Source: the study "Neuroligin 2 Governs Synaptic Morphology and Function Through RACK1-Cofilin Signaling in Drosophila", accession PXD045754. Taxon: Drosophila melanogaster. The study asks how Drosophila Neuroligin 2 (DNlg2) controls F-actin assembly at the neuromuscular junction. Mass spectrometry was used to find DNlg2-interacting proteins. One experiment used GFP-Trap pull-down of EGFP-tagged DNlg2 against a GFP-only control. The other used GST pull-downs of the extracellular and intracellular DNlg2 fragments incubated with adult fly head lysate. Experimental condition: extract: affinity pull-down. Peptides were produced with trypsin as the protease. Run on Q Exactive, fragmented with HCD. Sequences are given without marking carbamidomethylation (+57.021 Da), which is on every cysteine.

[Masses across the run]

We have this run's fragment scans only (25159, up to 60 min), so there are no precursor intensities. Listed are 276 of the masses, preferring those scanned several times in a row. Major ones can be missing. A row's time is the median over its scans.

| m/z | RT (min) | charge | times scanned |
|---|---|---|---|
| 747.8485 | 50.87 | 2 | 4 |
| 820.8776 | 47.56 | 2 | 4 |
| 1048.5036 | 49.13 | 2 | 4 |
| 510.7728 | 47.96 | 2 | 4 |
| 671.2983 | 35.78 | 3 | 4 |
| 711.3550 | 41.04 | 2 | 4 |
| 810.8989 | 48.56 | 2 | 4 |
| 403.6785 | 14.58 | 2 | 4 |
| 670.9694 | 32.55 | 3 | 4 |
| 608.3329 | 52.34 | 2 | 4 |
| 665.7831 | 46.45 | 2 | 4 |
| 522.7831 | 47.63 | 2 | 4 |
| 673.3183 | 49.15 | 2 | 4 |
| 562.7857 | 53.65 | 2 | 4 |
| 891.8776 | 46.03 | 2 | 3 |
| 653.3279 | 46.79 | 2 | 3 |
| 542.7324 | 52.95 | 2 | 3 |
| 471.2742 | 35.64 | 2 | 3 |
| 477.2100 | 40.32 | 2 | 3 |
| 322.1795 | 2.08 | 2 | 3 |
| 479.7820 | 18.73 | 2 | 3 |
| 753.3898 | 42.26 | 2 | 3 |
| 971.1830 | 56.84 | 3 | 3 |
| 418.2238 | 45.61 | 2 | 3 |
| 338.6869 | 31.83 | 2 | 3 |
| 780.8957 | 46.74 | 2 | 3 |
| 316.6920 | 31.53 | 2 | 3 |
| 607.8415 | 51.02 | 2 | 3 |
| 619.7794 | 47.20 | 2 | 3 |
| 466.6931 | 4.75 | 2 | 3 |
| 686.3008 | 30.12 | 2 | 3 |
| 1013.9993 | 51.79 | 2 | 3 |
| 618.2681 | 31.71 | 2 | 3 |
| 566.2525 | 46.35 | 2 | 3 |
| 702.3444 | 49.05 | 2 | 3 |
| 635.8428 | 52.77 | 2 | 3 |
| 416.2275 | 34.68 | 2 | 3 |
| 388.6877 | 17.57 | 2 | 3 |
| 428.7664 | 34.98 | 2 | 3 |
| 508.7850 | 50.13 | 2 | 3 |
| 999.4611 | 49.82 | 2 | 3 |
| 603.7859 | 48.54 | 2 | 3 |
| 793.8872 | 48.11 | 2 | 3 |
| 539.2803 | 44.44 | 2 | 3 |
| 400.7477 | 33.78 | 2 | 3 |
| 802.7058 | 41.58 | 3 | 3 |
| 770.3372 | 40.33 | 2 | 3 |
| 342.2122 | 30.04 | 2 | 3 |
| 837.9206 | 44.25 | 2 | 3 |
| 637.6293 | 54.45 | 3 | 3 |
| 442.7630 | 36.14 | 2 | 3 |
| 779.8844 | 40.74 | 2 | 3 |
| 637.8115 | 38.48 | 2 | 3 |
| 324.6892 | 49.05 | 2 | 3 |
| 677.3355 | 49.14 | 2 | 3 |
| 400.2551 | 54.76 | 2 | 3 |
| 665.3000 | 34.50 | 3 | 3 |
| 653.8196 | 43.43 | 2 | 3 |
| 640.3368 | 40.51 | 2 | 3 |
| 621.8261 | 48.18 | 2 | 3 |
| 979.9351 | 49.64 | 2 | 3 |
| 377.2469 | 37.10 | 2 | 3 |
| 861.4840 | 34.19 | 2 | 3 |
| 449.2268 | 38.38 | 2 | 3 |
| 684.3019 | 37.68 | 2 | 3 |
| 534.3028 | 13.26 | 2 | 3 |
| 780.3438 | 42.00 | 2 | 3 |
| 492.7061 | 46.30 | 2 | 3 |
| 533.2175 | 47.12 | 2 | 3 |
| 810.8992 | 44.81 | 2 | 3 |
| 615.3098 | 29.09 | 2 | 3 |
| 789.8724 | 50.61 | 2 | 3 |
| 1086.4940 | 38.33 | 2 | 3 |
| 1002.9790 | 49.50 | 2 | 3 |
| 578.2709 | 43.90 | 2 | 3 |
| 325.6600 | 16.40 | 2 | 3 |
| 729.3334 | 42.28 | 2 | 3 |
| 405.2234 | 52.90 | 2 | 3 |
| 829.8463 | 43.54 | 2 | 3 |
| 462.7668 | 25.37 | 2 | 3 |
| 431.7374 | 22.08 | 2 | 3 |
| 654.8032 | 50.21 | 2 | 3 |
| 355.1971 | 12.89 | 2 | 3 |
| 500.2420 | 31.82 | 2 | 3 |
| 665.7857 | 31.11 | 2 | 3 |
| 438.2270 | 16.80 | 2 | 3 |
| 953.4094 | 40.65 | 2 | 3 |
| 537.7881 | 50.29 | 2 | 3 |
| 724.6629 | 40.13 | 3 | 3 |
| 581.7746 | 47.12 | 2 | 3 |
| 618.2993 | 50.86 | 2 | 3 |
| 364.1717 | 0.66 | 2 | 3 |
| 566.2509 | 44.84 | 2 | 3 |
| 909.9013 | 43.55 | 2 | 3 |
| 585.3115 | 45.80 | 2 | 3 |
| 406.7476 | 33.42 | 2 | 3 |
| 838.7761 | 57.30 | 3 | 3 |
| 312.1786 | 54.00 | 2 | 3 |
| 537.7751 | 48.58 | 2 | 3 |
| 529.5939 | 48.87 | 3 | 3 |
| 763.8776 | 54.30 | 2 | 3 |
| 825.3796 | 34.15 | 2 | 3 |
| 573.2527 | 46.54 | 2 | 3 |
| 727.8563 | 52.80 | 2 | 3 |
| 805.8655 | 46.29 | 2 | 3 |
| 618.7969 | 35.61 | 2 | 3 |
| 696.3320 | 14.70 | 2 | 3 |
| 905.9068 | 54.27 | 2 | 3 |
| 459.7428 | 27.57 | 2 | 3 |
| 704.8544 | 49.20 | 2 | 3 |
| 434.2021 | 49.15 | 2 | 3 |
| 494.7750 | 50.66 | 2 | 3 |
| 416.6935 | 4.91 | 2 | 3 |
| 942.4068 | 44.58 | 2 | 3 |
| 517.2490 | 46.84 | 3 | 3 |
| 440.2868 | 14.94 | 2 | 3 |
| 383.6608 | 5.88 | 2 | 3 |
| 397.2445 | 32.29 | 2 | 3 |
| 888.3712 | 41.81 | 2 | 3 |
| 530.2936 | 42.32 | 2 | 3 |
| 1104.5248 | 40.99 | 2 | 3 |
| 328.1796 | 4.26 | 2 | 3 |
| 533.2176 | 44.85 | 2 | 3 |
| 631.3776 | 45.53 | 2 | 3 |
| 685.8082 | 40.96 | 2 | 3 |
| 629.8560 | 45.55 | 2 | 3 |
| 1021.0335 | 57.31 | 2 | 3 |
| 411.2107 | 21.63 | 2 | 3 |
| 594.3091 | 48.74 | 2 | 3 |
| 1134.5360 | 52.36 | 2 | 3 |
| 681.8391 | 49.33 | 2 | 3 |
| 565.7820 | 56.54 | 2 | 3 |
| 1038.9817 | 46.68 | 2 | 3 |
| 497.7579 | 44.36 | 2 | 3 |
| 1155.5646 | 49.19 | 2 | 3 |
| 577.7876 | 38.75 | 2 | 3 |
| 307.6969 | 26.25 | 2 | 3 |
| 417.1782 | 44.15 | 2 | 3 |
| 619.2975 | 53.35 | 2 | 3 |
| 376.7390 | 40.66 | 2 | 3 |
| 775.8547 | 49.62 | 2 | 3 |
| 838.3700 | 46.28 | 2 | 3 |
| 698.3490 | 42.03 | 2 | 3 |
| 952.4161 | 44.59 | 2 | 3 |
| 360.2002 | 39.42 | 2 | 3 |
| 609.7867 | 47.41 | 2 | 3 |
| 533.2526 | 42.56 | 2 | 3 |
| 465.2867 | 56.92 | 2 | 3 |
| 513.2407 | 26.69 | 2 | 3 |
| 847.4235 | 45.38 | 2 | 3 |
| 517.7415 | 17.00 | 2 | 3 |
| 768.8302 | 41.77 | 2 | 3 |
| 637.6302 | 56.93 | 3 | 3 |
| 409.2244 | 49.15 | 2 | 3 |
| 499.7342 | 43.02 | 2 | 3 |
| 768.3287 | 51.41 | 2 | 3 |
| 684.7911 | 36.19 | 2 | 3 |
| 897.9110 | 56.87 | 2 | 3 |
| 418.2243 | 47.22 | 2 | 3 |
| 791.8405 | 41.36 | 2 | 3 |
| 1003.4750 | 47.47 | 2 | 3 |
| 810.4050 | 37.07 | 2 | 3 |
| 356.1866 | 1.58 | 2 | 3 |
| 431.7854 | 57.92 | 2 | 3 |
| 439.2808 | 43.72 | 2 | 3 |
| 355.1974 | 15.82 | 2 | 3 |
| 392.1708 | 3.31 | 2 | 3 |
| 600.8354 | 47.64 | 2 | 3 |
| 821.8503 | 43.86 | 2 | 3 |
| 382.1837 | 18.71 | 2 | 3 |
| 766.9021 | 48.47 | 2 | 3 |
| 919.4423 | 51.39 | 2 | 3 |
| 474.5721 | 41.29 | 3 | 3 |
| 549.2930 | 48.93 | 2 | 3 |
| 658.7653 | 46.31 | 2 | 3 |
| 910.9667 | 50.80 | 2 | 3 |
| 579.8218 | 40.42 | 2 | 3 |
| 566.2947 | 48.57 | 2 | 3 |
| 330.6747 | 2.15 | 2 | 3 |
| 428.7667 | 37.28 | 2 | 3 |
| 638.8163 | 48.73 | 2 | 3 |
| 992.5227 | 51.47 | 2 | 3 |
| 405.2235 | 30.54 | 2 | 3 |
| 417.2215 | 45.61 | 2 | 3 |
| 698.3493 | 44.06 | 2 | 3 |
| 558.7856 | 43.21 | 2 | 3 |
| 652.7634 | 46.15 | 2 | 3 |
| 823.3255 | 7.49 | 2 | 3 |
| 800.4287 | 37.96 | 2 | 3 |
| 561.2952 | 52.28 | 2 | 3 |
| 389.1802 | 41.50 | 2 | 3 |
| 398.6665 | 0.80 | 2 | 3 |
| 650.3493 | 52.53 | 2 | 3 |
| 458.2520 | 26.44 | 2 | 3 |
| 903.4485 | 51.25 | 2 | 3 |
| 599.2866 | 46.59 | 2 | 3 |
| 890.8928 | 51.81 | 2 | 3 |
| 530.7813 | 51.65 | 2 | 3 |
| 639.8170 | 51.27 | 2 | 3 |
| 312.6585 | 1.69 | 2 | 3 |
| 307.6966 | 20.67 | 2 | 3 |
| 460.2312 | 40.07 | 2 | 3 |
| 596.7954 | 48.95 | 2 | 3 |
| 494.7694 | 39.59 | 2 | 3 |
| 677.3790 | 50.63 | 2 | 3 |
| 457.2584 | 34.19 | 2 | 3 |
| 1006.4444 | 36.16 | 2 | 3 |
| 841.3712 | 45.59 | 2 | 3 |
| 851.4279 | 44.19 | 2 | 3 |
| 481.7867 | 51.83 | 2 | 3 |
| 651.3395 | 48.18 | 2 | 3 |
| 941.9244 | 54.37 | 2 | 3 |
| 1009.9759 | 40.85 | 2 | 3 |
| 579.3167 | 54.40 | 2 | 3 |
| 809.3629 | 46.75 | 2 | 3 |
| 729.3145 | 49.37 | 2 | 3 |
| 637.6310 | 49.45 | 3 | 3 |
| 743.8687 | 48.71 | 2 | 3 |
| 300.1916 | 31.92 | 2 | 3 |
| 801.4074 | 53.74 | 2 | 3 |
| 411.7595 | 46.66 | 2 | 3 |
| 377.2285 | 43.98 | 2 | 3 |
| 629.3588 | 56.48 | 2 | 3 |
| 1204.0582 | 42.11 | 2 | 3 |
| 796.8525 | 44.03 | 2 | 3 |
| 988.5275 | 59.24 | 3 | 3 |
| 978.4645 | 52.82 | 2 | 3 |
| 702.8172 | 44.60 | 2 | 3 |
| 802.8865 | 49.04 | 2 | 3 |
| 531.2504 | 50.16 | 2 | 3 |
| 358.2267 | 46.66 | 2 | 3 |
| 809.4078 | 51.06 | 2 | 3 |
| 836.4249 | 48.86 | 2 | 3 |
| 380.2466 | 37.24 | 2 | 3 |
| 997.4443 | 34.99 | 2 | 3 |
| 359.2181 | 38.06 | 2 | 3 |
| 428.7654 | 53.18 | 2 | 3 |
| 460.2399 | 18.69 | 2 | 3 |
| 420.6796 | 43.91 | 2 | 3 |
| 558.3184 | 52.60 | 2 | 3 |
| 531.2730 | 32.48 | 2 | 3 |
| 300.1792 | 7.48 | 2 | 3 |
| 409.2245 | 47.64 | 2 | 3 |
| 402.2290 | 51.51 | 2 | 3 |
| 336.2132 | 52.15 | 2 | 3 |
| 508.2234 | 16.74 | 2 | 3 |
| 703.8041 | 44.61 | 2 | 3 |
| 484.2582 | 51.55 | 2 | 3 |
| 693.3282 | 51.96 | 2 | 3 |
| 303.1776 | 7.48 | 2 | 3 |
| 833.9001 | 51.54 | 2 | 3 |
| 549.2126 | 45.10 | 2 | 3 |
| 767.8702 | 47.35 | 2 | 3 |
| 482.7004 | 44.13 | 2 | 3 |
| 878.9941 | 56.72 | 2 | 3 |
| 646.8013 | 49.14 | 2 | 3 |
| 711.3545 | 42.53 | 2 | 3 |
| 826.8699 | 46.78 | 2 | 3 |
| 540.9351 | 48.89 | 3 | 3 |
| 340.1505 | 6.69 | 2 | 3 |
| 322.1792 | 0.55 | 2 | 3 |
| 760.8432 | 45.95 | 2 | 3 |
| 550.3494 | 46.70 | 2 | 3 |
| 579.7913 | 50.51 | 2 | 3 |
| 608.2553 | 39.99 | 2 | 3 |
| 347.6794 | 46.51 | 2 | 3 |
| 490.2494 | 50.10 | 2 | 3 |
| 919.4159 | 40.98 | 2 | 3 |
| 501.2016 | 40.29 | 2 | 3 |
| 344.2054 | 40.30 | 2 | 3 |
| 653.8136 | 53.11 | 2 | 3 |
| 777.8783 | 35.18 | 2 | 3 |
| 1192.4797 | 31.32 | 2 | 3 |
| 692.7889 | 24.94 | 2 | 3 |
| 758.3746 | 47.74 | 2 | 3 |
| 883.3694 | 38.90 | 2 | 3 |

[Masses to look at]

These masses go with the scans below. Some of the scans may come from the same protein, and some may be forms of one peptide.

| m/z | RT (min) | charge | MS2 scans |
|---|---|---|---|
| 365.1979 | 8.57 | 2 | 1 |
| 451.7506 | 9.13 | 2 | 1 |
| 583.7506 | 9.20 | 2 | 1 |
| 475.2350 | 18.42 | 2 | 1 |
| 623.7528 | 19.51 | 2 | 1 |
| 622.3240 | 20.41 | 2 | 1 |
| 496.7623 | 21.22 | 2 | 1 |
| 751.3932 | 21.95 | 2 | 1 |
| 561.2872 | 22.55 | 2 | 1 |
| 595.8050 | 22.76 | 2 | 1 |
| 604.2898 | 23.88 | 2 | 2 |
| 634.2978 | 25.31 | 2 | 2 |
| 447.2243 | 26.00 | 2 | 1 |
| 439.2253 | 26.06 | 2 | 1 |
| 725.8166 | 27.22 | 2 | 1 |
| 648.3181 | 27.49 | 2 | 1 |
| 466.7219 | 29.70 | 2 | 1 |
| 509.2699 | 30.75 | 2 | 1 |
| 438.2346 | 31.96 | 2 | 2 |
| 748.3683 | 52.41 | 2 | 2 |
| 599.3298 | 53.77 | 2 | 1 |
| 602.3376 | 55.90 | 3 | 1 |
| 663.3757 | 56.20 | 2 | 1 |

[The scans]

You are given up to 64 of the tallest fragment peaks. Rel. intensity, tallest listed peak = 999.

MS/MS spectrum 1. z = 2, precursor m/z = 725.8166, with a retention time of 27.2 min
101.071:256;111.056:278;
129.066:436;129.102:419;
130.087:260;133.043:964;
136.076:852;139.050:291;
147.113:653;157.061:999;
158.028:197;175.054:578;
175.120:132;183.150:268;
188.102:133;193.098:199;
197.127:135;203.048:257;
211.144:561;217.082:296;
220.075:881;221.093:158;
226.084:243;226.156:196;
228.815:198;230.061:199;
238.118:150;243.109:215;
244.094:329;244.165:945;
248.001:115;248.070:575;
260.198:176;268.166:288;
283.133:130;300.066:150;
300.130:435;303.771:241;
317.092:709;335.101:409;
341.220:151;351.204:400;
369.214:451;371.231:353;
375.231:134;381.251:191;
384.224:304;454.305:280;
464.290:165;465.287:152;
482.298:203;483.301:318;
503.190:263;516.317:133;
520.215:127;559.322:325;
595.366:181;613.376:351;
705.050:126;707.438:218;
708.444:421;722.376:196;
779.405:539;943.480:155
Proposed sequence: CSSSSYGYGNQIK
Probability correct: 0.99
Alternative assignments: -
Protein: Trypsin beta (betaTry, P35004)
Ions assigned: 101.071 = immonium Q | 129.102 = y1-H2O | 130.087 = y1-NH3 | 133.043 = a1 | 136.076 = immonium Y | 147.113 = y1 | 220.075 = a2 | 230.061 = b2-H2O | 248.070 = b2 | 260.198 = y2 | 300.130 = int. GNQ | 317.092 = b3-H2O | 335.101 = b3 | 371.231 = y3-NH3 | 559.322 = y5 | 722.376 = y6 | 779.405 = y7

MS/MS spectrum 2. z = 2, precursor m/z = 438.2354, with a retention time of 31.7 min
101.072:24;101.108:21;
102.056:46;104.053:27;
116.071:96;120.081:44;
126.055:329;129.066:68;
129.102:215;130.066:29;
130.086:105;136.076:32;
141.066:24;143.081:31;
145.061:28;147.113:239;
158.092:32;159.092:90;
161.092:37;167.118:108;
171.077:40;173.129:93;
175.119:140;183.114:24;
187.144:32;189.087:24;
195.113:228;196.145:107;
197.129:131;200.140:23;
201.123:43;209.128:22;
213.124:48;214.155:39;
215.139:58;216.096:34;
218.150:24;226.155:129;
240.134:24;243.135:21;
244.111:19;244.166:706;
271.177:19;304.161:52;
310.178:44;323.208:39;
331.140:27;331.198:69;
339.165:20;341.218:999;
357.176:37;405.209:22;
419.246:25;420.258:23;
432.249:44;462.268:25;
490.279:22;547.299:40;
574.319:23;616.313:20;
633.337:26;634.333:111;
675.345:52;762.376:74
Proposed sequence: ISGWTSPK
Probability correct: 0.99
Alternative assignments: -
Protein: Aconitate hydratase, mitochondrial (mAcon1, Q9VIE8)
Ions assigned: 101.108 = immonium K | 129.102 = y1-H2O | 130.086 = y1-NH3 | 147.113 = y1 | 159.092 = immonium W | 173.129 = a2 | 183.114 = b2-H2O | 201.123 = b2 | 226.155 = y2-H2O | 240.134 = b3-H2O | 244.166 = y2 | 331.140 = int. SGW | 331.198 = y3 | 432.249 = y4 | 675.345 = y6 | 762.376 = y7

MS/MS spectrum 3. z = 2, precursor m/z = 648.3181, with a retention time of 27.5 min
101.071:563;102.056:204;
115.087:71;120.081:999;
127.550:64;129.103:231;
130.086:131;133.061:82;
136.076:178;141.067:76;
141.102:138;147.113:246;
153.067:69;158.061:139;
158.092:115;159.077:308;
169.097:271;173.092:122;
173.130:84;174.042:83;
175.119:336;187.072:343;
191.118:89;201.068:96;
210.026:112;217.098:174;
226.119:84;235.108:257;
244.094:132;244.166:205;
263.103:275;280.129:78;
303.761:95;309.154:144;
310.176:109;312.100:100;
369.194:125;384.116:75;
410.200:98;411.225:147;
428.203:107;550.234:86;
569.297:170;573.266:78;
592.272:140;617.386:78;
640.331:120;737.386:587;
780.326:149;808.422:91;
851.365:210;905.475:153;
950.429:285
Proposed sequence: FDQPAPAGTTYK
Probability correct: 0.99
Alternative assignments: -
Protein: Regucalcin (regucalcin-RD, C6TP78)
Ions assigned: 101.071 = immonium Q | 120.081 = immonium F | 129.103 = y1-H2O | 130.086 = y1-NH3 | 136.076 = immonium Y | 147.113 = y1 | 226.119 = int. PAG | 235.108 = a2 | 263.103 = b2 | 310.176 = y2 | 369.194 = y7²⁺ | 411.225 = y3 | 569.297 = y5 | 640.331 = y6 | 737.386 = y7 | 808.422 = y8 | 905.475 = y9

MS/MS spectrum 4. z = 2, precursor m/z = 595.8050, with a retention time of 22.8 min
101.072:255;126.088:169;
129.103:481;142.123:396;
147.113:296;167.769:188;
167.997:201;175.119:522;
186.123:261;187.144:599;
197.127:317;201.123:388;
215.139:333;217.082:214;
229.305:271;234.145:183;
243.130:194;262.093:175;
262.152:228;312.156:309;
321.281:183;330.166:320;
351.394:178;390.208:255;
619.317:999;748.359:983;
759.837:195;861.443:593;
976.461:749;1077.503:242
Proposed sequence: LTDLETQQSR
Probability correct: 0.99
Alternative assignments: -
Protein: Tyrosine-protein phosphatase non-receptor type 61F (Ptp61F, Q9W0G1)
Ions assigned: 101.072 = immonium Q | 175.119 = y1 | 187.144 = a2 | 197.127 = b2-H2O | 215.139 = b2 | 217.082 = int. TD | 262.152 = y2 | 312.156 = b3-H2O | 330.166 = b3 | 390.208 = y3 | 619.317 = y5 | 748.359 = y6 | 861.443 = y7 | 976.461 = y8

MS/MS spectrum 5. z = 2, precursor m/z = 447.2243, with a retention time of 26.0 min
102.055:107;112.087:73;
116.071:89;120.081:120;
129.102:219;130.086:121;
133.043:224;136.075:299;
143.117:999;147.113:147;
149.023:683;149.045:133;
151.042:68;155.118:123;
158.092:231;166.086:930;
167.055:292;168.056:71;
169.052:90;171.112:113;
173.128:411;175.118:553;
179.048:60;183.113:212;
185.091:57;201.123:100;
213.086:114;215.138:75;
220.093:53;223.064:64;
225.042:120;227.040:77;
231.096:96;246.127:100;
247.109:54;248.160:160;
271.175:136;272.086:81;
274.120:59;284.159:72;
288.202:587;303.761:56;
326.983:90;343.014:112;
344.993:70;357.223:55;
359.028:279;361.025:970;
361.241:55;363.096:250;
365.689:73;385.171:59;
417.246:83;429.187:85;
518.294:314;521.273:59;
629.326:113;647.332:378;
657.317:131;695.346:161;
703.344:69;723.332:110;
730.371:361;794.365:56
Proposed sequence: VM[Oxidation]ETEIR
Probability correct: 0.99
Alternative assignments: -
Protein: Probable elongation factor 1-delta (eEF1delta, Q9VL18)
Ions assigned: 102.055 = immonium E | 112.087 = immonium R-NH3 | 158.092 = y1-NH3 | 175.118 = y1 | 183.113 = b2-CH4SO | 247.109 = b2 | 271.175 = y2-NH3 | 288.202 = y2 | 417.246 = y3 | 518.294 = y4 | 629.326 = y5-H2O | 647.332 = y5 | 730.371 = y6-CH4SO | 794.365 = y6

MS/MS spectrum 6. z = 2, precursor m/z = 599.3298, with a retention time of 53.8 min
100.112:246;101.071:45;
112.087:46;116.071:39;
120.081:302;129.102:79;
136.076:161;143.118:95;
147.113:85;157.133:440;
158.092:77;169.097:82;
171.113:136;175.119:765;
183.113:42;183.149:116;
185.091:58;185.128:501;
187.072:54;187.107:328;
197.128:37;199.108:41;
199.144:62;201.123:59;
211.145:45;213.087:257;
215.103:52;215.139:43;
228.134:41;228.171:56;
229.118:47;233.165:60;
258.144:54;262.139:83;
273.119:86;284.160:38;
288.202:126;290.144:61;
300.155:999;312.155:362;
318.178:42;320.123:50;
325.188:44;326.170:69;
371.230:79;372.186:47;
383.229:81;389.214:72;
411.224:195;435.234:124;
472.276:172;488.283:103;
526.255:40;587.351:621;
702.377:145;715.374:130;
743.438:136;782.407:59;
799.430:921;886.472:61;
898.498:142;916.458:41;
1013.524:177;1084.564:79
Proposed sequence: IADVPDVVVDR
Probability correct: 0.99
Alternative assignments: -
Protein: Isoform A of Calcium-transporting ATPase sarcoplasmic/endoplasmic reticulum type (SERCA, P22700-2)
Ions assigned: 112.087 = immonium R-NH3 | 157.133 = a2 | 158.092 = y1-NH3 | 175.119 = y1 | 185.091 = int. PD-CO | 185.128 = b2 | 187.072 = int. AD | 187.107 = int. DV-CO | 197.128 = int. VP | 199.144 = int. VV | 213.087 = int. PD | 215.103 = int. DV | 273.119 = y2-NH3 | 290.144 = y2 | 300.155 = b3 | 312.155 = int. DVP | 372.186 = y3-NH3 | 389.214 = y3 | 411.224 = int. VPDV | 488.283 = y4 | 587.351 = y5 | 702.377 = y6 | 782.407 = y7-NH3 | 799.430 = y7 | 898.498 = y8 | 1013.524 = y9 | 1084.564 = y10

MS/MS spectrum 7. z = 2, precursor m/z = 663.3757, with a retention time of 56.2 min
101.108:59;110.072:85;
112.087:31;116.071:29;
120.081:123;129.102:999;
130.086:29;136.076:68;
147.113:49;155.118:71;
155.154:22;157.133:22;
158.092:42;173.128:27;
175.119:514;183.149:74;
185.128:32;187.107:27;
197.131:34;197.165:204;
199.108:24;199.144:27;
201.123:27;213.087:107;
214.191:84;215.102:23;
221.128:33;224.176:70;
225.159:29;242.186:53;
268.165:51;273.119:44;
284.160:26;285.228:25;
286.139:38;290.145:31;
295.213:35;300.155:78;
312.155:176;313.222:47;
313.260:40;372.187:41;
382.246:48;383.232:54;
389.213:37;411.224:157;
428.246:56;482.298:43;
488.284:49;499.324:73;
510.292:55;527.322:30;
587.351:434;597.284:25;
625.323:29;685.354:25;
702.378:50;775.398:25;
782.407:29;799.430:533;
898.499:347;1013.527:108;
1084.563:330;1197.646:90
Compared with scan 6, this peptide measures about 128.09 Da heavier. The peaks in common include scan 6's y3, y4, y5, y6, y7, y8, y9 and y10. Shifted by that mass: scan 6's b2 to 313.222 (b3 here), b3 to 428.246 (b4 here).
Proposed sequence: KIADVPDVVVDR
Probability correct: 0.99
Alternative assignments: -
Protein: Isoform A of Calcium-transporting ATPase sarcoplasmic/endoplasmic reticulum type (SERCA, P22700-2)
Ions assigned: 101.108 = a1 | 112.087 = immonium R-NH3 | 157.133 = int. IA-CO | 158.092 = y1-NH3 | 175.119 = y1 | 185.128 = int. IA | 187.107 = int. DV-CO | 199.144 = int. VV | 213.087 = int. PD | 214.191 = a2 | 215.102 = int. DV | 224.176 = b2-H2O | 225.159 = b2-NH3 | 242.186 = b2 | 273.119 = y2-NH3 | 285.228 = a3 | 286.139 = int. ADV | 290.145 = y2 | 295.213 = b3-H2O | 300.155 = int. IAD | 312.155 = int. DVP | 313.222 = b3 | 372.187 = y3-NH3 | 389.213 = y3 | 411.224 = b4-NH3 | 428.246 = b4 | 488.284 = y4 | 499.324 = a5 | 510.292 = b5-NH3 | 527.322 = b5 | 587.351 = y5 | 625.323 = int. PDVVVD | 685.354 = y6-NH3 | 702.378 = y6 | 782.407 = y7-NH3 | 799.430 = y7 | 898.499 = y8 | 1013.527 = y9 | 1084.563 = y10 | 1197.646 = y11

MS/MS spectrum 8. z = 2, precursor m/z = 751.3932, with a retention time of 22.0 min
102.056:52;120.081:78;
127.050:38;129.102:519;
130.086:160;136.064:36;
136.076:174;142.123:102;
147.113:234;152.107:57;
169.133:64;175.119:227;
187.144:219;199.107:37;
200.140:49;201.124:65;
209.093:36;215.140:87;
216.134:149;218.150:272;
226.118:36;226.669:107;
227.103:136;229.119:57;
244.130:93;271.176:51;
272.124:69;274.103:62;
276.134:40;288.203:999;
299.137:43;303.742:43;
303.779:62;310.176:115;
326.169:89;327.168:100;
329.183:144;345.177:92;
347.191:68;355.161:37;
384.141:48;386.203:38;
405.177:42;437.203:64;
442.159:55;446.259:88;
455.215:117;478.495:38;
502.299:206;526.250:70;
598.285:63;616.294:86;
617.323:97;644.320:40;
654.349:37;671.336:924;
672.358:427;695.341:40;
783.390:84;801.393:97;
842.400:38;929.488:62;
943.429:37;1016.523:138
Proposed sequence: LTN[Deamidated]GVSKEPEVEAK
Probability correct: 0.85
Alternative assignments: -
Protein: Probable elongation factor 1-delta (eEF1delta, Q9VL18)
Ions assigned: 102.056 = immonium E | 129.102 = y1-H2O | 130.086 = y1-NH3 | 147.113 = y1 | 187.144 = a2 | 200.140 = y2-H2O | 201.124 = y2-NH3 | 215.140 = b2 | 218.150 = y2 | 226.118 = int. GVS-H2O | 244.130 = int. GVS | 272.124 = int. N[Deamidated]GV | 274.103 = int. TN[Deamidated]G | 326.169 = int. PEV | 327.168 = int. SKE-H2O | 329.183 = y3-H2O | 345.177 = int. SKE | 347.191 = y3 | 446.259 = y4 | 455.215 = int. EPEV | 526.250 = int. PEVEA | 644.320 = y12²⁺ | 654.349 = y6-H2O | 672.358 = y6 | 783.390 = y7-H2O | 801.393 = y7 | 929.488 = y8 | 1016.523 = y9

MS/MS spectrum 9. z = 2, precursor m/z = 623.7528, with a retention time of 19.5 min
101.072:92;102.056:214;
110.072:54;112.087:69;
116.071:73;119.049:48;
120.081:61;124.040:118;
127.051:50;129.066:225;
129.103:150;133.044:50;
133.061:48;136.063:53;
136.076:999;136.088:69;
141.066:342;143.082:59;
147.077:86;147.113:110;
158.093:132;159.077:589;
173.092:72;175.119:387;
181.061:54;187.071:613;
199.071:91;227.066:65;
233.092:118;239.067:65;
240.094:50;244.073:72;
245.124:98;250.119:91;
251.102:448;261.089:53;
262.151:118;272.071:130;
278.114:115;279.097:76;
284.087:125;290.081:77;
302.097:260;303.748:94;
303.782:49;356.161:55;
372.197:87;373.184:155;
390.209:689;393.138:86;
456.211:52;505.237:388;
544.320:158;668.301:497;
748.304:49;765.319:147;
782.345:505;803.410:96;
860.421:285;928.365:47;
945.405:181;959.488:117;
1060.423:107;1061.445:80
Proposed sequence: GEDYNYDQSR
Probability correct: 0.99
Alternative assignments: -
Protein: Pyrimidodiazepine synthase (se, Q9VSL3)
Ions assigned: 101.072 = immonium Q | 102.056 = immonium E | 112.087 = immonium R-NH3 | 136.076 = immonium Y | 158.093 = y1-NH3 | 159.077 = a2 | 175.119 = y1 | 187.071 = b2 | 245.124 = y2-NH3 | 250.119 = int. YN-CO | 251.102 = int. DY-CO | 262.151 = y2 | 278.114 = int. YN | 279.097 = int. DY | 284.087 = b3-H2O | 302.097 = b3 | 372.197 = y3-H2O | 373.184 = y3-NH3 | 390.209 = y3 | 393.138 = int. DYN | 505.237 = y4 | 668.301 = y5 | 765.319 = y6-NH3 | 782.345 = y6 | 945.405 = y7 | 1060.423 = y8

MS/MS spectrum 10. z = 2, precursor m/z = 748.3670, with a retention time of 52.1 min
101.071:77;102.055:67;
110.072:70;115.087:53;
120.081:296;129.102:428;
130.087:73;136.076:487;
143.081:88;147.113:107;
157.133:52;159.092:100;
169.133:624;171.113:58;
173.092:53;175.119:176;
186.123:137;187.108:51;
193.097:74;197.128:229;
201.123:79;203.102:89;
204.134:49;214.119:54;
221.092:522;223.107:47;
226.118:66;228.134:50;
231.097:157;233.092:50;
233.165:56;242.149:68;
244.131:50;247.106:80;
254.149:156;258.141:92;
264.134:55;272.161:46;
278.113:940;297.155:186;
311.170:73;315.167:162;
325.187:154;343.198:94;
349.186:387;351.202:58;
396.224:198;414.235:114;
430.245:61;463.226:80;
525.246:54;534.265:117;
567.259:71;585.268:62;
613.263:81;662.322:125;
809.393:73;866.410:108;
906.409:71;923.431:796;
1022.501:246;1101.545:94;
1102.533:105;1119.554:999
Proposed sequence: YGGVPVGGFQANSSR
Probability correct: 0.99
Alternative assignments: -
Protein: Glycogen debranching enzyme (CG9485-RB, C7LAB1)
Ions assigned: 101.071 = immonium Q | 120.081 = immonium F | 136.076 = immonium Y | 169.133 = int. VP-CO | 175.119 = y1 | 193.097 = a2 | 197.128 = int. VP | 214.119 = int. GGV | 221.092 = b2 | 254.149 = int. GVP | 278.113 = b3 | 311.170 = int. GGVP | 349.186 = y3 | 463.226 = y4 | 534.265 = y5 | 662.322 = y6 | 809.393 = y7 | 866.410 = y8 | 906.409 = y9-NH3 | 923.431 = y9 | 1022.501 = y10 | 1101.545 = y11-H2O | 1102.533 = y11-NH3 | 1119.554 = y11

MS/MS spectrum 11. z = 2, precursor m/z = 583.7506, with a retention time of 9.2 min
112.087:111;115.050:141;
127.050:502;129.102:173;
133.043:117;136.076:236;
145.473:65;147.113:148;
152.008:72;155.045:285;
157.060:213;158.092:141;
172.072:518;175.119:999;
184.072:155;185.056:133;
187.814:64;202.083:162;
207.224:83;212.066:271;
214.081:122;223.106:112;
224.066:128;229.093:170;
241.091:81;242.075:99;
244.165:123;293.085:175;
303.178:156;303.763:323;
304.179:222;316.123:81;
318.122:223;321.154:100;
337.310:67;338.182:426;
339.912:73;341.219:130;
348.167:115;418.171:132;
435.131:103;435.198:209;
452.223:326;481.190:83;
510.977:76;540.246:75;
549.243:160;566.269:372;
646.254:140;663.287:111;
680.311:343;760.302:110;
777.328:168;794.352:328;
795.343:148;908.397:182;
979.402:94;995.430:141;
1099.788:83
Proposed sequence: GNSNNNNNYR
Probability correct: 0.99
Alternative assignments: -
Protein: Maternal protein exuperantia (exu, P28750)
Ions assigned: 112.087 = immonium R-NH3 | 136.076 = immonium Y | 155.045 = b2-NH3 | 158.092 = y1-NH3 | 172.072 = b2 | 175.119 = y1 | 184.072 = int. NS-H2O | 202.083 = int. NS | 229.093 = int. NN | 241.091 = b3-H2O | 242.075 = b3-NH3 | 316.123 = int. NSN | 321.154 = y2-NH3 | 338.182 = y2 | 435.198 = y3-NH3 | 452.223 = y3 | 549.243 = y4-NH3 | 566.269 = y4 | 663.287 = y5-NH3 | 680.311 = y5 | 777.328 = y6-NH3 | 794.352 = y6 | 908.397 = y7 | 995.430 = y8

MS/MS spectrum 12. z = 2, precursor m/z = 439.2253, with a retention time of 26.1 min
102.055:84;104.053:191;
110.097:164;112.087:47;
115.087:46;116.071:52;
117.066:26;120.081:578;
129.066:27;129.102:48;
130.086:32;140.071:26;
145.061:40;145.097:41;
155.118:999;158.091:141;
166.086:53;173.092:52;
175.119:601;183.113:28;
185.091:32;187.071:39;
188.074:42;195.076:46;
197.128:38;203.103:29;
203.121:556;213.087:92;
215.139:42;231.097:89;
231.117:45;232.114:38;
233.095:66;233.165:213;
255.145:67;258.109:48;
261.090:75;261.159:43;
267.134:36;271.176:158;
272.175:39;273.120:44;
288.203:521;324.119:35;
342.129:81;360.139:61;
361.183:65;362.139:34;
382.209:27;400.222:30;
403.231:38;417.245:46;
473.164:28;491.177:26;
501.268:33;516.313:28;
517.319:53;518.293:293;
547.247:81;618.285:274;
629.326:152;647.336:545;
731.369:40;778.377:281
Against scan 5, this peptide measures about 16.00 Da lighter. Recurring here: that scan's y1, y2, y3, y4 and y5. Shifted by that mass: scan 5's b2 to 231.117, y6 to 778.377.
Proposed sequence: VMETEIR
Probability correct: 0.99
Alternative assignments: -
Protein: Probable elongation factor 1-delta (eEF1delta, Q9VL18)
Ions assigned: 102.055 = immonium E | 104.053 = immonium M | 112.087 = immonium R-NH3 | 158.091 = y1-NH3 | 175.119 = y1 | 203.103 = int. ET-CO | 203.121 = a2 | 213.087 = int. ET-H2O | 231.097 = int. ET | 231.117 = b2 | 233.095 = int. ME-CO | 261.090 = int. ME | 271.176 = y2-NH3 | 288.203 = y2 | 342.129 = int. ETE-H2O | 360.139 = int. ETE | 362.139 = int. MET | 400.222 = y3-NH3 | 417.245 = y3 | 491.177 = int. METE | 501.268 = y4-NH3 | 518.293 = y4 | 629.326 = y5-H2O | 647.336 = y5 | 778.377 = y6

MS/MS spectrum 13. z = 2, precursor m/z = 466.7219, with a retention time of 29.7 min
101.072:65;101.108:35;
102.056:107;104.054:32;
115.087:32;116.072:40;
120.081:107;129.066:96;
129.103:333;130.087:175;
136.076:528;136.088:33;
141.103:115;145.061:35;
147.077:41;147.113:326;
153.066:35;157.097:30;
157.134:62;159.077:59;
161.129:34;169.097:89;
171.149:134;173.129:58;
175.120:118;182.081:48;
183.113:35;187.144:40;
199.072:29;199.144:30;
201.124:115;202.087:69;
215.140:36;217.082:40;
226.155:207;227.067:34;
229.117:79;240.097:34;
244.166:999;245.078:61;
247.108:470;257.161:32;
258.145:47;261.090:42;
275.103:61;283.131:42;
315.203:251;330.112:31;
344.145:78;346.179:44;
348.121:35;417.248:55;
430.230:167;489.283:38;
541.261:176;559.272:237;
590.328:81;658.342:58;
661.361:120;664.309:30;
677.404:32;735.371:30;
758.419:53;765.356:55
Proposed sequence: [Gln->pyro-Glu]-QYVEDAPK
Probability correct: 0.99
Alternative assignments: -
Protein: Glycogen debranching enzyme (CG9485-RB, C7LAB1)
Ions assigned: 101.072 = immonium Q | 101.108 = immonium K | 102.056 = immonium E | 129.103 = y1-H2O | 130.087 = y1-NH3 | 136.076 = immonium Y | 141.103 = int. AP-CO | 147.113 = y1 | 169.097 = int. AP | 201.124 = int. VE-CO | 217.082 = int. ED-CO | 226.155 = y2-H2O | 227.067 = int. ED-H2O | 229.117 = int. VE | 244.166 = y2 | 245.078 = int. ED | 247.108 = a2 | 275.103 = b2 | 315.203 = y3 | 344.145 = int. VED | 346.179 = a3 | 430.230 = y4 | 541.261 = y5-H2O | 559.272 = y5 | 658.342 = y6

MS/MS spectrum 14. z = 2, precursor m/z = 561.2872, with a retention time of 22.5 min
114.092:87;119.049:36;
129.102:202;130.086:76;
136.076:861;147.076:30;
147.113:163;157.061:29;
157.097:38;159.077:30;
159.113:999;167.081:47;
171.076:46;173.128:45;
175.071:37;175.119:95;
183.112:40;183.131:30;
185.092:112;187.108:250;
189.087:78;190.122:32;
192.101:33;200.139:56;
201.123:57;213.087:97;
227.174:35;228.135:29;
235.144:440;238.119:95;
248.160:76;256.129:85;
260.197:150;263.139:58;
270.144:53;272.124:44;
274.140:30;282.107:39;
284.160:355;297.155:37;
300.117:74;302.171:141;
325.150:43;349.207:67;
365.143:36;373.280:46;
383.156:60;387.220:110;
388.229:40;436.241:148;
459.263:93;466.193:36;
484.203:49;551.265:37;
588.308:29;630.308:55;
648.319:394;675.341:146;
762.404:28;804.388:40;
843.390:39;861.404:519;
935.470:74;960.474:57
Proposed sequence: SVSSLPDSTTK
Probability correct: 0.99
Alternative assignments: -
Protein: Maternal protein exuperantia (exu, P28750)
Ions assigned: 129.102 = y1-H2O | 130.086 = y1-NH3 | 147.113 = y1 | 159.113 = a2 | 187.108 = b2 | 248.160 = y2 | 256.129 = b3-H2O | 274.140 = b3 | 282.107 = int. PDS-H2O | 300.117 = int. PDS | 349.207 = y3 | 387.220 = int. VSSL | 436.241 = y4 | 551.265 = y5 | 630.308 = y6-H2O | 648.319 = y6 | 935.470 = y9
Likely co-fragmented peptide: YVGESEANVR [z=2] - 175.119 = y1 | 263.139 = b2 | 388.229 = y3 | 459.263 = y4 | 588.308 = y5 | 675.341 = y6 | 804.388 = y7 | 861.404 = y8 | 960.474 = y9

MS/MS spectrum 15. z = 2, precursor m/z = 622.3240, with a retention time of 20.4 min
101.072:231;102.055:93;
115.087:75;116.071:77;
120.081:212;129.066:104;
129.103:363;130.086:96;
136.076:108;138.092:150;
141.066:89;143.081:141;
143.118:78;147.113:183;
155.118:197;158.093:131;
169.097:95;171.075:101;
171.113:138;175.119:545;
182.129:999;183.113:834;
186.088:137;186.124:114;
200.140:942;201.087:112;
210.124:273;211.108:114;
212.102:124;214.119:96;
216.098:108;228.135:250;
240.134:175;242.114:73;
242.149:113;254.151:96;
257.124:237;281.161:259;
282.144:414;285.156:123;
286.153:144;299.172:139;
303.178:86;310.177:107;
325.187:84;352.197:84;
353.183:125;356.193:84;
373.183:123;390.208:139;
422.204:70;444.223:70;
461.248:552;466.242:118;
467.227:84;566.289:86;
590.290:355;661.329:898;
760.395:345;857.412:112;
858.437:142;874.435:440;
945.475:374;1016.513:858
Proposed sequence: QVAANVAEASQR
Probability correct: 0.99
Alternative assignments: -
Protein: RH51979p (CG1648, Q8IGD2)
Ions assigned: 101.072 = a1 | 102.055 = immonium E | 115.087 = int. AA-CO | 143.081 = int. AA | 143.118 = int. VA-CO | 158.093 = y1-NH3 | 171.113 = int. VA | 175.119 = y1 | 186.088 = int. AN | 186.124 = int. NV-CO | 200.140 = a2 | 201.087 = int. AE | 210.124 = b2-H2O | 211.108 = b2-NH3 | 214.119 = int. NV | 216.098 = int. SQ | 228.135 = b2 | 242.149 = int. VAA | 257.124 = int. AAN | 281.161 = b3-H2O | 282.144 = b3-NH3 | 285.156 = int. ANV | 286.153 = y2-NH3 | 299.172 = b3 | 303.178 = y2 | 352.197 = b4-H2O | 353.183 = b4-NH3 | 356.193 = int. VAAN | 373.183 = y3-NH3 | 390.208 = y3 | 444.223 = y4-NH3 | 461.248 = y4 | 466.242 = b5-H2O | 467.227 = b5-NH3 | 566.289 = b6-NH3 | 590.290 = y5 | 661.329 = y6 | 760.395 = y7 | 857.412 = y8-NH3 | 874.435 = y8 | 945.475 = y9 | 1016.513 = y10

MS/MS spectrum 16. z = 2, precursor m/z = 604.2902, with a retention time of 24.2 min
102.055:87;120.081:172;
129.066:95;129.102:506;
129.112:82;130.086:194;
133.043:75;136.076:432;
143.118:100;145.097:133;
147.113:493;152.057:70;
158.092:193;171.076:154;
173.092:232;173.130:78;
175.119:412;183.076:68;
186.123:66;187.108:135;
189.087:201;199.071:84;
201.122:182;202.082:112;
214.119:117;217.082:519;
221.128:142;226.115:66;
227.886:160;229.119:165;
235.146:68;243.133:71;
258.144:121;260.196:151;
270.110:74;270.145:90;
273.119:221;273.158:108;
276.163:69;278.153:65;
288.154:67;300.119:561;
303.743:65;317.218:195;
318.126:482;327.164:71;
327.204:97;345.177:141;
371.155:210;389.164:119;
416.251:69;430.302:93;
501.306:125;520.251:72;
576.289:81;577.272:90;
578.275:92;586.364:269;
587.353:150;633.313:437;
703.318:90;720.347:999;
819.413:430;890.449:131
Proposed sequence: TDTAVSGGALCR
Probability correct: 0.99
Alternative assignments: -
Protein: EG:103B4.3 protein (Mct1, Q9W509)
Ions assigned: 129.066 = int. GA | 129.112 = immonium R | 133.043 = immonium C(cam) | 145.097 = int. TA-CO | 158.092 = y1-NH3 | 173.092 = int. TA | 175.119 = y1 | 187.108 = int. VS | 189.087 = a2 | 199.071 = b2-H2O | 202.082 = int. SGG | 217.082 = b2 | 258.144 = int. AVS | 273.119 = int. SGGA | 300.119 = b3-H2O | 318.126 = b3 | 371.155 = b4-H2O | 389.164 = b4 | 576.289 = y5 | 633.313 = y6 | 703.318 = y7-NH3 | 720.347 = y7 | 819.413 = y8 | 890.449 = y9

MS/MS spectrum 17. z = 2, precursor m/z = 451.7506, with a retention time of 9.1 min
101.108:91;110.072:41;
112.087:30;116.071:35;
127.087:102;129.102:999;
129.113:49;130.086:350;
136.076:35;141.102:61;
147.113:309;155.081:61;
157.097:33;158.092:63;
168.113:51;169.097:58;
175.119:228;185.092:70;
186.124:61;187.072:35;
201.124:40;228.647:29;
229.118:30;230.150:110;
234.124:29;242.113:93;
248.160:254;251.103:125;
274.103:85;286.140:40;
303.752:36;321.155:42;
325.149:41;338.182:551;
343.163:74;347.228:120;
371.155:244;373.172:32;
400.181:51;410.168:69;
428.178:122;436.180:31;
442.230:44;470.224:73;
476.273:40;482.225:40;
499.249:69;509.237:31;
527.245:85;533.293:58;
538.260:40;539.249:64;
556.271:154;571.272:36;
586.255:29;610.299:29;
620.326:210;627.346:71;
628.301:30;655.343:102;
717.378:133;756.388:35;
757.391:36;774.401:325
Proposed sequence: KGPSGEVTK
Probability correct: 0.99
Alternative assignments: -
Protein: Glycogen debranching enzyme (CG9485-RB, C7LAB1)
Ions assigned: 101.108 = a1 | 129.102 = y1-H2O | 130.086 = y1-NH3 | 147.113 = y1 | 168.113 = b2-H2O | 169.097 = b2-NH3 | 186.124 = b2 | 230.150 = y2-H2O | 242.113 = int. GPS | 248.160 = y2 | 274.103 = int. SGE | 286.140 = int. GEV | 347.228 = y3 | 371.155 = int. PSGE | 373.172 = int. SGEV | 470.224 = int. PSGEV | 476.273 = y4 | 533.293 = y5 | 538.260 = b6-H2O | 539.249 = b6-NH3 | 556.271 = b6 | 571.272 = int. PSGEVT | 620.326 = y6 | 627.346 = a7 | 655.343 = b7 | 717.378 = y7 | 756.388 = b8 | 774.401 = y8

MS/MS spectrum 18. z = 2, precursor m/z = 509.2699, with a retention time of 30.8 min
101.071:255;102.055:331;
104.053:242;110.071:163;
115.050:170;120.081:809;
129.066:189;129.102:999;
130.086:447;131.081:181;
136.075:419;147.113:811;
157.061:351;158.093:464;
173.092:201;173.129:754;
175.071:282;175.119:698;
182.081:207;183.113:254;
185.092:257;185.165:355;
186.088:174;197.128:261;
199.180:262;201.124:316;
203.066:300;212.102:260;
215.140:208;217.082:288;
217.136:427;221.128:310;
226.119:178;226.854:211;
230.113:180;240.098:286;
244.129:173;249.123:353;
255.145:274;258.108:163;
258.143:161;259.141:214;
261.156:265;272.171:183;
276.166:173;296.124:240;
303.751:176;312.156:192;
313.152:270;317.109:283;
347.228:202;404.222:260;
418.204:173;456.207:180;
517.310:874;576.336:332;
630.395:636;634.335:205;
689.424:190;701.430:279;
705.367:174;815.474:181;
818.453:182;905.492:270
Proposed sequence: SDNALLQTR
Probability correct: 0.99
Alternative assignments: -
Protein: Uncharacterized protein, isoform F (Dmel\CG42390, A0A6H2EFV6)
Ions assigned: 101.071 = immonium Q | 158.093 = y1-NH3 | 175.071 = a2 | 175.119 = y1 | 203.066 = b2 | 259.141 = y2-NH3 | 276.166 = y2 | 317.109 = b3 | 404.222 = y3 | 517.310 = y4 | 630.395 = y5 | 701.430 = y6 | 815.474 = y7

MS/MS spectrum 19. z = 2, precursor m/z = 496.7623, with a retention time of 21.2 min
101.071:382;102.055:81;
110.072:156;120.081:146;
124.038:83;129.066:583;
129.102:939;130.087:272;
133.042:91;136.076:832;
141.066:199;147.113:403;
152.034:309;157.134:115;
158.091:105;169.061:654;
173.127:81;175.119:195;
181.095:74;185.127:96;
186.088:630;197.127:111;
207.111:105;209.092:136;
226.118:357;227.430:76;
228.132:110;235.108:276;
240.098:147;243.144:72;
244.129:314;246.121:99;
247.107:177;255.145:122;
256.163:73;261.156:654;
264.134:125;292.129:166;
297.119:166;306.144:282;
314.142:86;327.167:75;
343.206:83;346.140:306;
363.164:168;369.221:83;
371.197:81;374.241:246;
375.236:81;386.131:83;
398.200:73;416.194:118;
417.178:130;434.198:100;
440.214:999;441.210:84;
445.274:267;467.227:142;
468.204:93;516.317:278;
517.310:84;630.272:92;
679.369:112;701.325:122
Proposed sequence: GQQYAALNK
Probability correct: 0.99
Alternative assignments: -
Protein: AT21115p (GstD9-RA, E4NKK7)
Ions assigned: 101.071 = immonium Q | 129.102 = y1-H2O | 130.087 = y1-NH3 | 136.076 = immonium Y | 147.113 = y1 | 158.091 = a2 | 169.061 = b2-NH3 | 186.088 = b2 | 243.144 = y2-H2O | 244.129 = y2-NH3 | 261.156 = y2 | 297.119 = b3-NH3 | 306.144 = int. YAA | 314.142 = b3 | 363.164 = int. QYA | 374.241 = y3 | 445.274 = y4 | 516.317 = y5 | 679.369 = y6

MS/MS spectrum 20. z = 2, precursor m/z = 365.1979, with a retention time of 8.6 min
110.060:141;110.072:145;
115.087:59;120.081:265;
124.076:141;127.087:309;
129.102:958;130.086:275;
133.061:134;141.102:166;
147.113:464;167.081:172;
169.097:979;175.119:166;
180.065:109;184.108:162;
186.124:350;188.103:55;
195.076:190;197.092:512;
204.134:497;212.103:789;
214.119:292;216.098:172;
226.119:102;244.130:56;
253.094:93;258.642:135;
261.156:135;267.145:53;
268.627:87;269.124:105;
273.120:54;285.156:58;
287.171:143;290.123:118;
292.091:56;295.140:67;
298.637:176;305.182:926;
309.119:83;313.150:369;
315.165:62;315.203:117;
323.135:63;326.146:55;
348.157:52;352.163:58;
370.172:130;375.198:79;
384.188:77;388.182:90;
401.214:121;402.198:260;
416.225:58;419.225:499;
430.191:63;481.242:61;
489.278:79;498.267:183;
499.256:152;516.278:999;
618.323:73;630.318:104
Proposed sequence: VNPNTGK
Probability correct: 0.99
Alternative assignments: -
Protein: Regucalcin (regucalcin-RD, C6TP78)
Ions assigned: 129.102 = y1-H2O | 130.086 = y1-NH3 | 147.113 = y1 | 184.108 = int. NP-CO | 186.124 = a2 | 188.103 = int. NT-CO | 197.092 = b2-NH3 | 204.134 = y2 | 212.103 = int. NP | 214.119 = b2 | 216.098 = int. NT | 258.642 = y5²⁺ | 273.120 = int. NTG | 287.171 = y3-H2O | 295.140 = int. PNT-H2O | 305.182 = y3 | 313.150 = int. PNT | 326.146 = int. NPN | 370.172 = int. PNTG | 401.214 = y4-H2O | 402.198 = y4-NH3 | 419.225 = y4 | 498.267 = y5-H2O | 499.256 = y5-NH3 | 516.278 = y5 | 630.318 = y6

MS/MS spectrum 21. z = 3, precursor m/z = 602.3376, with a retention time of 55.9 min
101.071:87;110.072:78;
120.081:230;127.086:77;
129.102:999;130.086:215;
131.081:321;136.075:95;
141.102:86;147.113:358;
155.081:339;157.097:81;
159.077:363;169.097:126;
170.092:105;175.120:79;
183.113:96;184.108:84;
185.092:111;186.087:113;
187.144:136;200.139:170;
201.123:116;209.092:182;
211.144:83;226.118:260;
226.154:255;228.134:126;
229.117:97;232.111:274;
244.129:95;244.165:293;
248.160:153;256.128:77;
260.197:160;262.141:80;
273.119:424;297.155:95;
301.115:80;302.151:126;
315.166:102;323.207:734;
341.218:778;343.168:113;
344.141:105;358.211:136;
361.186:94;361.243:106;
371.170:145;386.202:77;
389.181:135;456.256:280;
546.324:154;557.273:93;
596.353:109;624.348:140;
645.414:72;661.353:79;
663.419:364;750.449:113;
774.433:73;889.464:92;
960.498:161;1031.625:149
Proposed sequence: SANLPGFSPALSPPKPPK
Probability correct: 0.99
Alternative assignments: -
Protein: Glycogen debranching enzyme (CG9485-RB, C7LAB1)
Ions assigned: 120.081 = immonium F | 129.102 = y1-H2O | 130.086 = y1-NH3 | 131.081 = a2 | 147.113 = y1 | 159.077 = b2 | 226.154 = y2-H2O | 244.165 = y2 | 256.128 = int. SPA | 273.119 = b3 | 302.151 = int. PGF | 323.207 = y3-H2O | 341.218 = y3 | 358.211 = a4 | 386.202 = b4 | 389.181 = int. PGFS | 557.273 = int. PGFSPA | 663.419 = y6 | 750.449 = y7 | 1031.625 = y10

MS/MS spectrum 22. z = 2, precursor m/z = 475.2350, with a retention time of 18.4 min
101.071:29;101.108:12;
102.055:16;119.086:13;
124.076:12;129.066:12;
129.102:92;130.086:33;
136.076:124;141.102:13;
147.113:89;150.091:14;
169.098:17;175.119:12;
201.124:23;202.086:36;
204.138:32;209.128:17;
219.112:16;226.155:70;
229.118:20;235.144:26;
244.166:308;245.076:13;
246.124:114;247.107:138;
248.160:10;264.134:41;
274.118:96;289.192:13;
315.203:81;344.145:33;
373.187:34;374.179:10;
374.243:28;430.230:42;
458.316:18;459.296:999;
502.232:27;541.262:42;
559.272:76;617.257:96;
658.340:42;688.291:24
Against scan 13, the neutral mass is about 17.03 Da heavier. The peaks in common include scan 13's y1, y2, y3, y4, y5 and y6.
Proposed sequence: QYVEDAPK
Probability correct: 0.99
Alternative assignments: -
Protein: Glycogen debranching enzyme (CG9485-RB, C7LAB1)
Ions assigned: 101.071 = a1 | 101.108 = immonium K | 102.055 = immonium E | 129.102 = y1-H2O | 130.086 = y1-NH3 | 136.076 = immonium Y | 147.113 = y1 | 226.155 = y2-H2O | 244.166 = y2 | 264.134 = a2 | 274.118 = b2-H2O | 315.203 = y3 | 344.145 = int. VED | 373.187 = b3-H2O | 430.230 = y4 | 502.232 = b4-H2O | 541.262 = y5-H2O | 559.272 = y5 | 617.257 = b5-H2O | 658.340 = y6 | 688.291 = b6-H2O

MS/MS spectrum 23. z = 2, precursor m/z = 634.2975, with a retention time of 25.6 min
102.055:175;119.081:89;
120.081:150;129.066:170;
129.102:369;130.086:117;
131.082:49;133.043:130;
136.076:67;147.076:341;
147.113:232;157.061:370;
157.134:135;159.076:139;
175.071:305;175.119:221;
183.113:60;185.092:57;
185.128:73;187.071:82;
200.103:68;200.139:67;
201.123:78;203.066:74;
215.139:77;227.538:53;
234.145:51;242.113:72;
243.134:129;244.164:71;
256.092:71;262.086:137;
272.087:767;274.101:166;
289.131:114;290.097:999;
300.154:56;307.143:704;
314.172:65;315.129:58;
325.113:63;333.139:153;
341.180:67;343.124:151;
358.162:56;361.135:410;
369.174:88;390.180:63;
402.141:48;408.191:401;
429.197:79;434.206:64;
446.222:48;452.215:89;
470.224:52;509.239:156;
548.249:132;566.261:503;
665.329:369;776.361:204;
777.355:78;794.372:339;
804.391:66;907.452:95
Proposed sequence: SSDAIEVGTTCK
Probability correct: 0.99
Alternative assignments: -
Protein: Cysteine and histidine-rich domain-containing protein morgana (mora, Q9VCC0)
Ions assigned: 102.055 = immonium E | 129.102 = y1-H2O | 130.086 = y1-NH3 | 131.082 = int. GT-CO | 133.043 = immonium C(cam) | 147.076 = a2 | 147.113 = y1 | 157.061 = b2-H2O | 157.134 = int. AI-CO | 159.076 = int. GT | 175.071 = b2 | 185.128 = int. AI | 187.071 = int. DA | 203.066 = int. SD | 215.139 = int. IE-CO | 243.134 = int. IE | 256.092 = int. SDA-H2O | 262.086 = int. TC | 272.087 = b3-H2O | 274.101 = int. SDA | 289.131 = y2-H2O | 290.097 = b3 | 300.154 = int. DAI | 307.143 = y2 | 314.172 = int. AIE | 333.139 = a4 | 343.124 = b4-H2O | 361.135 = b4 | 390.180 = y3-H2O | 408.191 = y3 | 429.197 = int. DAIE | 509.239 = y4 | 548.249 = y5-H2O | 566.261 = y5 | 665.329 = y6 | 776.361 = y7-H2O | 794.372 = y7 | 907.452 = y8

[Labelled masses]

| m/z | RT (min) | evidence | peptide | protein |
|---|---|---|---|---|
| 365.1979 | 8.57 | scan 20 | VNPNTGK | regucalcin-RD |
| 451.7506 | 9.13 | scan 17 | KGPSGEVTK | Glycogen debranching enzyme (C7LAB1) |
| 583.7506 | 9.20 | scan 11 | GNSNNNNNYR | exu |
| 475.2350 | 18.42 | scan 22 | QYVEDAPK | Glycogen debranching enzyme (C7LAB1) |
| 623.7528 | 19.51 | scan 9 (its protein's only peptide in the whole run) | GEDYNYDQSR | se (rests on one peptide) |
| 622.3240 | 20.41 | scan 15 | QVAANVAEASQR | RH51979p (Q8IGD2) |
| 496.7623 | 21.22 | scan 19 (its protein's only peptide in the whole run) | GQQYAALNK | GstD9-RA (rests on one peptide) |
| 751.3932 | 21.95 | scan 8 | LTN[Deamidated]GVSKEPEVEAK | eEF1delta |
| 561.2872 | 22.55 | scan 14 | SVSSLPDSTTK | exu |
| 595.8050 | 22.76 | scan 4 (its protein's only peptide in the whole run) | LTDLETQQSR | Ptp61F (rests on one peptide) |
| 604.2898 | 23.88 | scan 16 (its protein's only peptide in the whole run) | TDTAVSGGALCR | Mct1 (rests on one peptide) |
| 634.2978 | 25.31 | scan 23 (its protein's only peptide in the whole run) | SSDAIEVGTTCK | mora (rests on one peptide) |
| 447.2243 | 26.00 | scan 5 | VM[Oxidation]ETEIR | eEF1delta |
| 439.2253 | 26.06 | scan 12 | VMETEIR | eEF1delta |
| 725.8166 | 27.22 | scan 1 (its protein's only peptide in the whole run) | CSSSSYGYGNQIK | betaTry (rests on one peptide) |
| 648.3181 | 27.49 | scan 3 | FDQPAPAGTTYK | regucalcin-RD |
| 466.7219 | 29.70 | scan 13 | [Gln->pyro-Glu]-QYVEDAPK | Glycogen debranching enzyme (C7LAB1) |
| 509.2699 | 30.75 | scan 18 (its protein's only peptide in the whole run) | SDNALLQTR | Uncharacterized protein, isoform F (A0A6H2EFV6) (rests on one peptide) |
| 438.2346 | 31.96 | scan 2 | ISGWTSPK | mAcon1 |
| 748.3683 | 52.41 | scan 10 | YGGVPVGGFQANSSR | Glycogen debranching enzyme (C7LAB1) |
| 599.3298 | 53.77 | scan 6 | IADVPDVVVDR | SERCA |
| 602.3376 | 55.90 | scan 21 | SANLPGFSPALSPPKPPK | Glycogen debranching enzyme (C7LAB1) |
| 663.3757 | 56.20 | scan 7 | KIADVPDVVVDR | SERCA |

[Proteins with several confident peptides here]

- Scans 3 and 20: 2 peptides of Regucalcin (regucalcin-RD, C6TP78). These scans cover residues 258-264 and 297-308 of its 324 residues.
- Scans 5, 8 and 12: 2 peptides of Probable elongation factor 1-delta (eEF1delta, Q9VL18). These scans cover residues 108-121 and 188-194 of its 256 residues.
- Scans 6 and 7: 2 peptides of Isoform A of Calcium-transporting ATPase sarcoplasmic/endoplasmic reticulum type (SERCA, P22700-2). These scans cover residues 990-1001 of its 1002 residues.
- Scans 10, 13, 17, 21 and 22: 4 peptides of Glycogen debranching enzyme (CG9485-RB, C7LAB1). These scans cover residues 728-742, 1169-1186, 1270-1277 and 1421-1429 of its 1640 residues.
- Scans 11 and 14: 2 peptides of Maternal protein exuperantia (exu, P28750). These scans cover residues 410-419 and 454-464 of its 532 residues.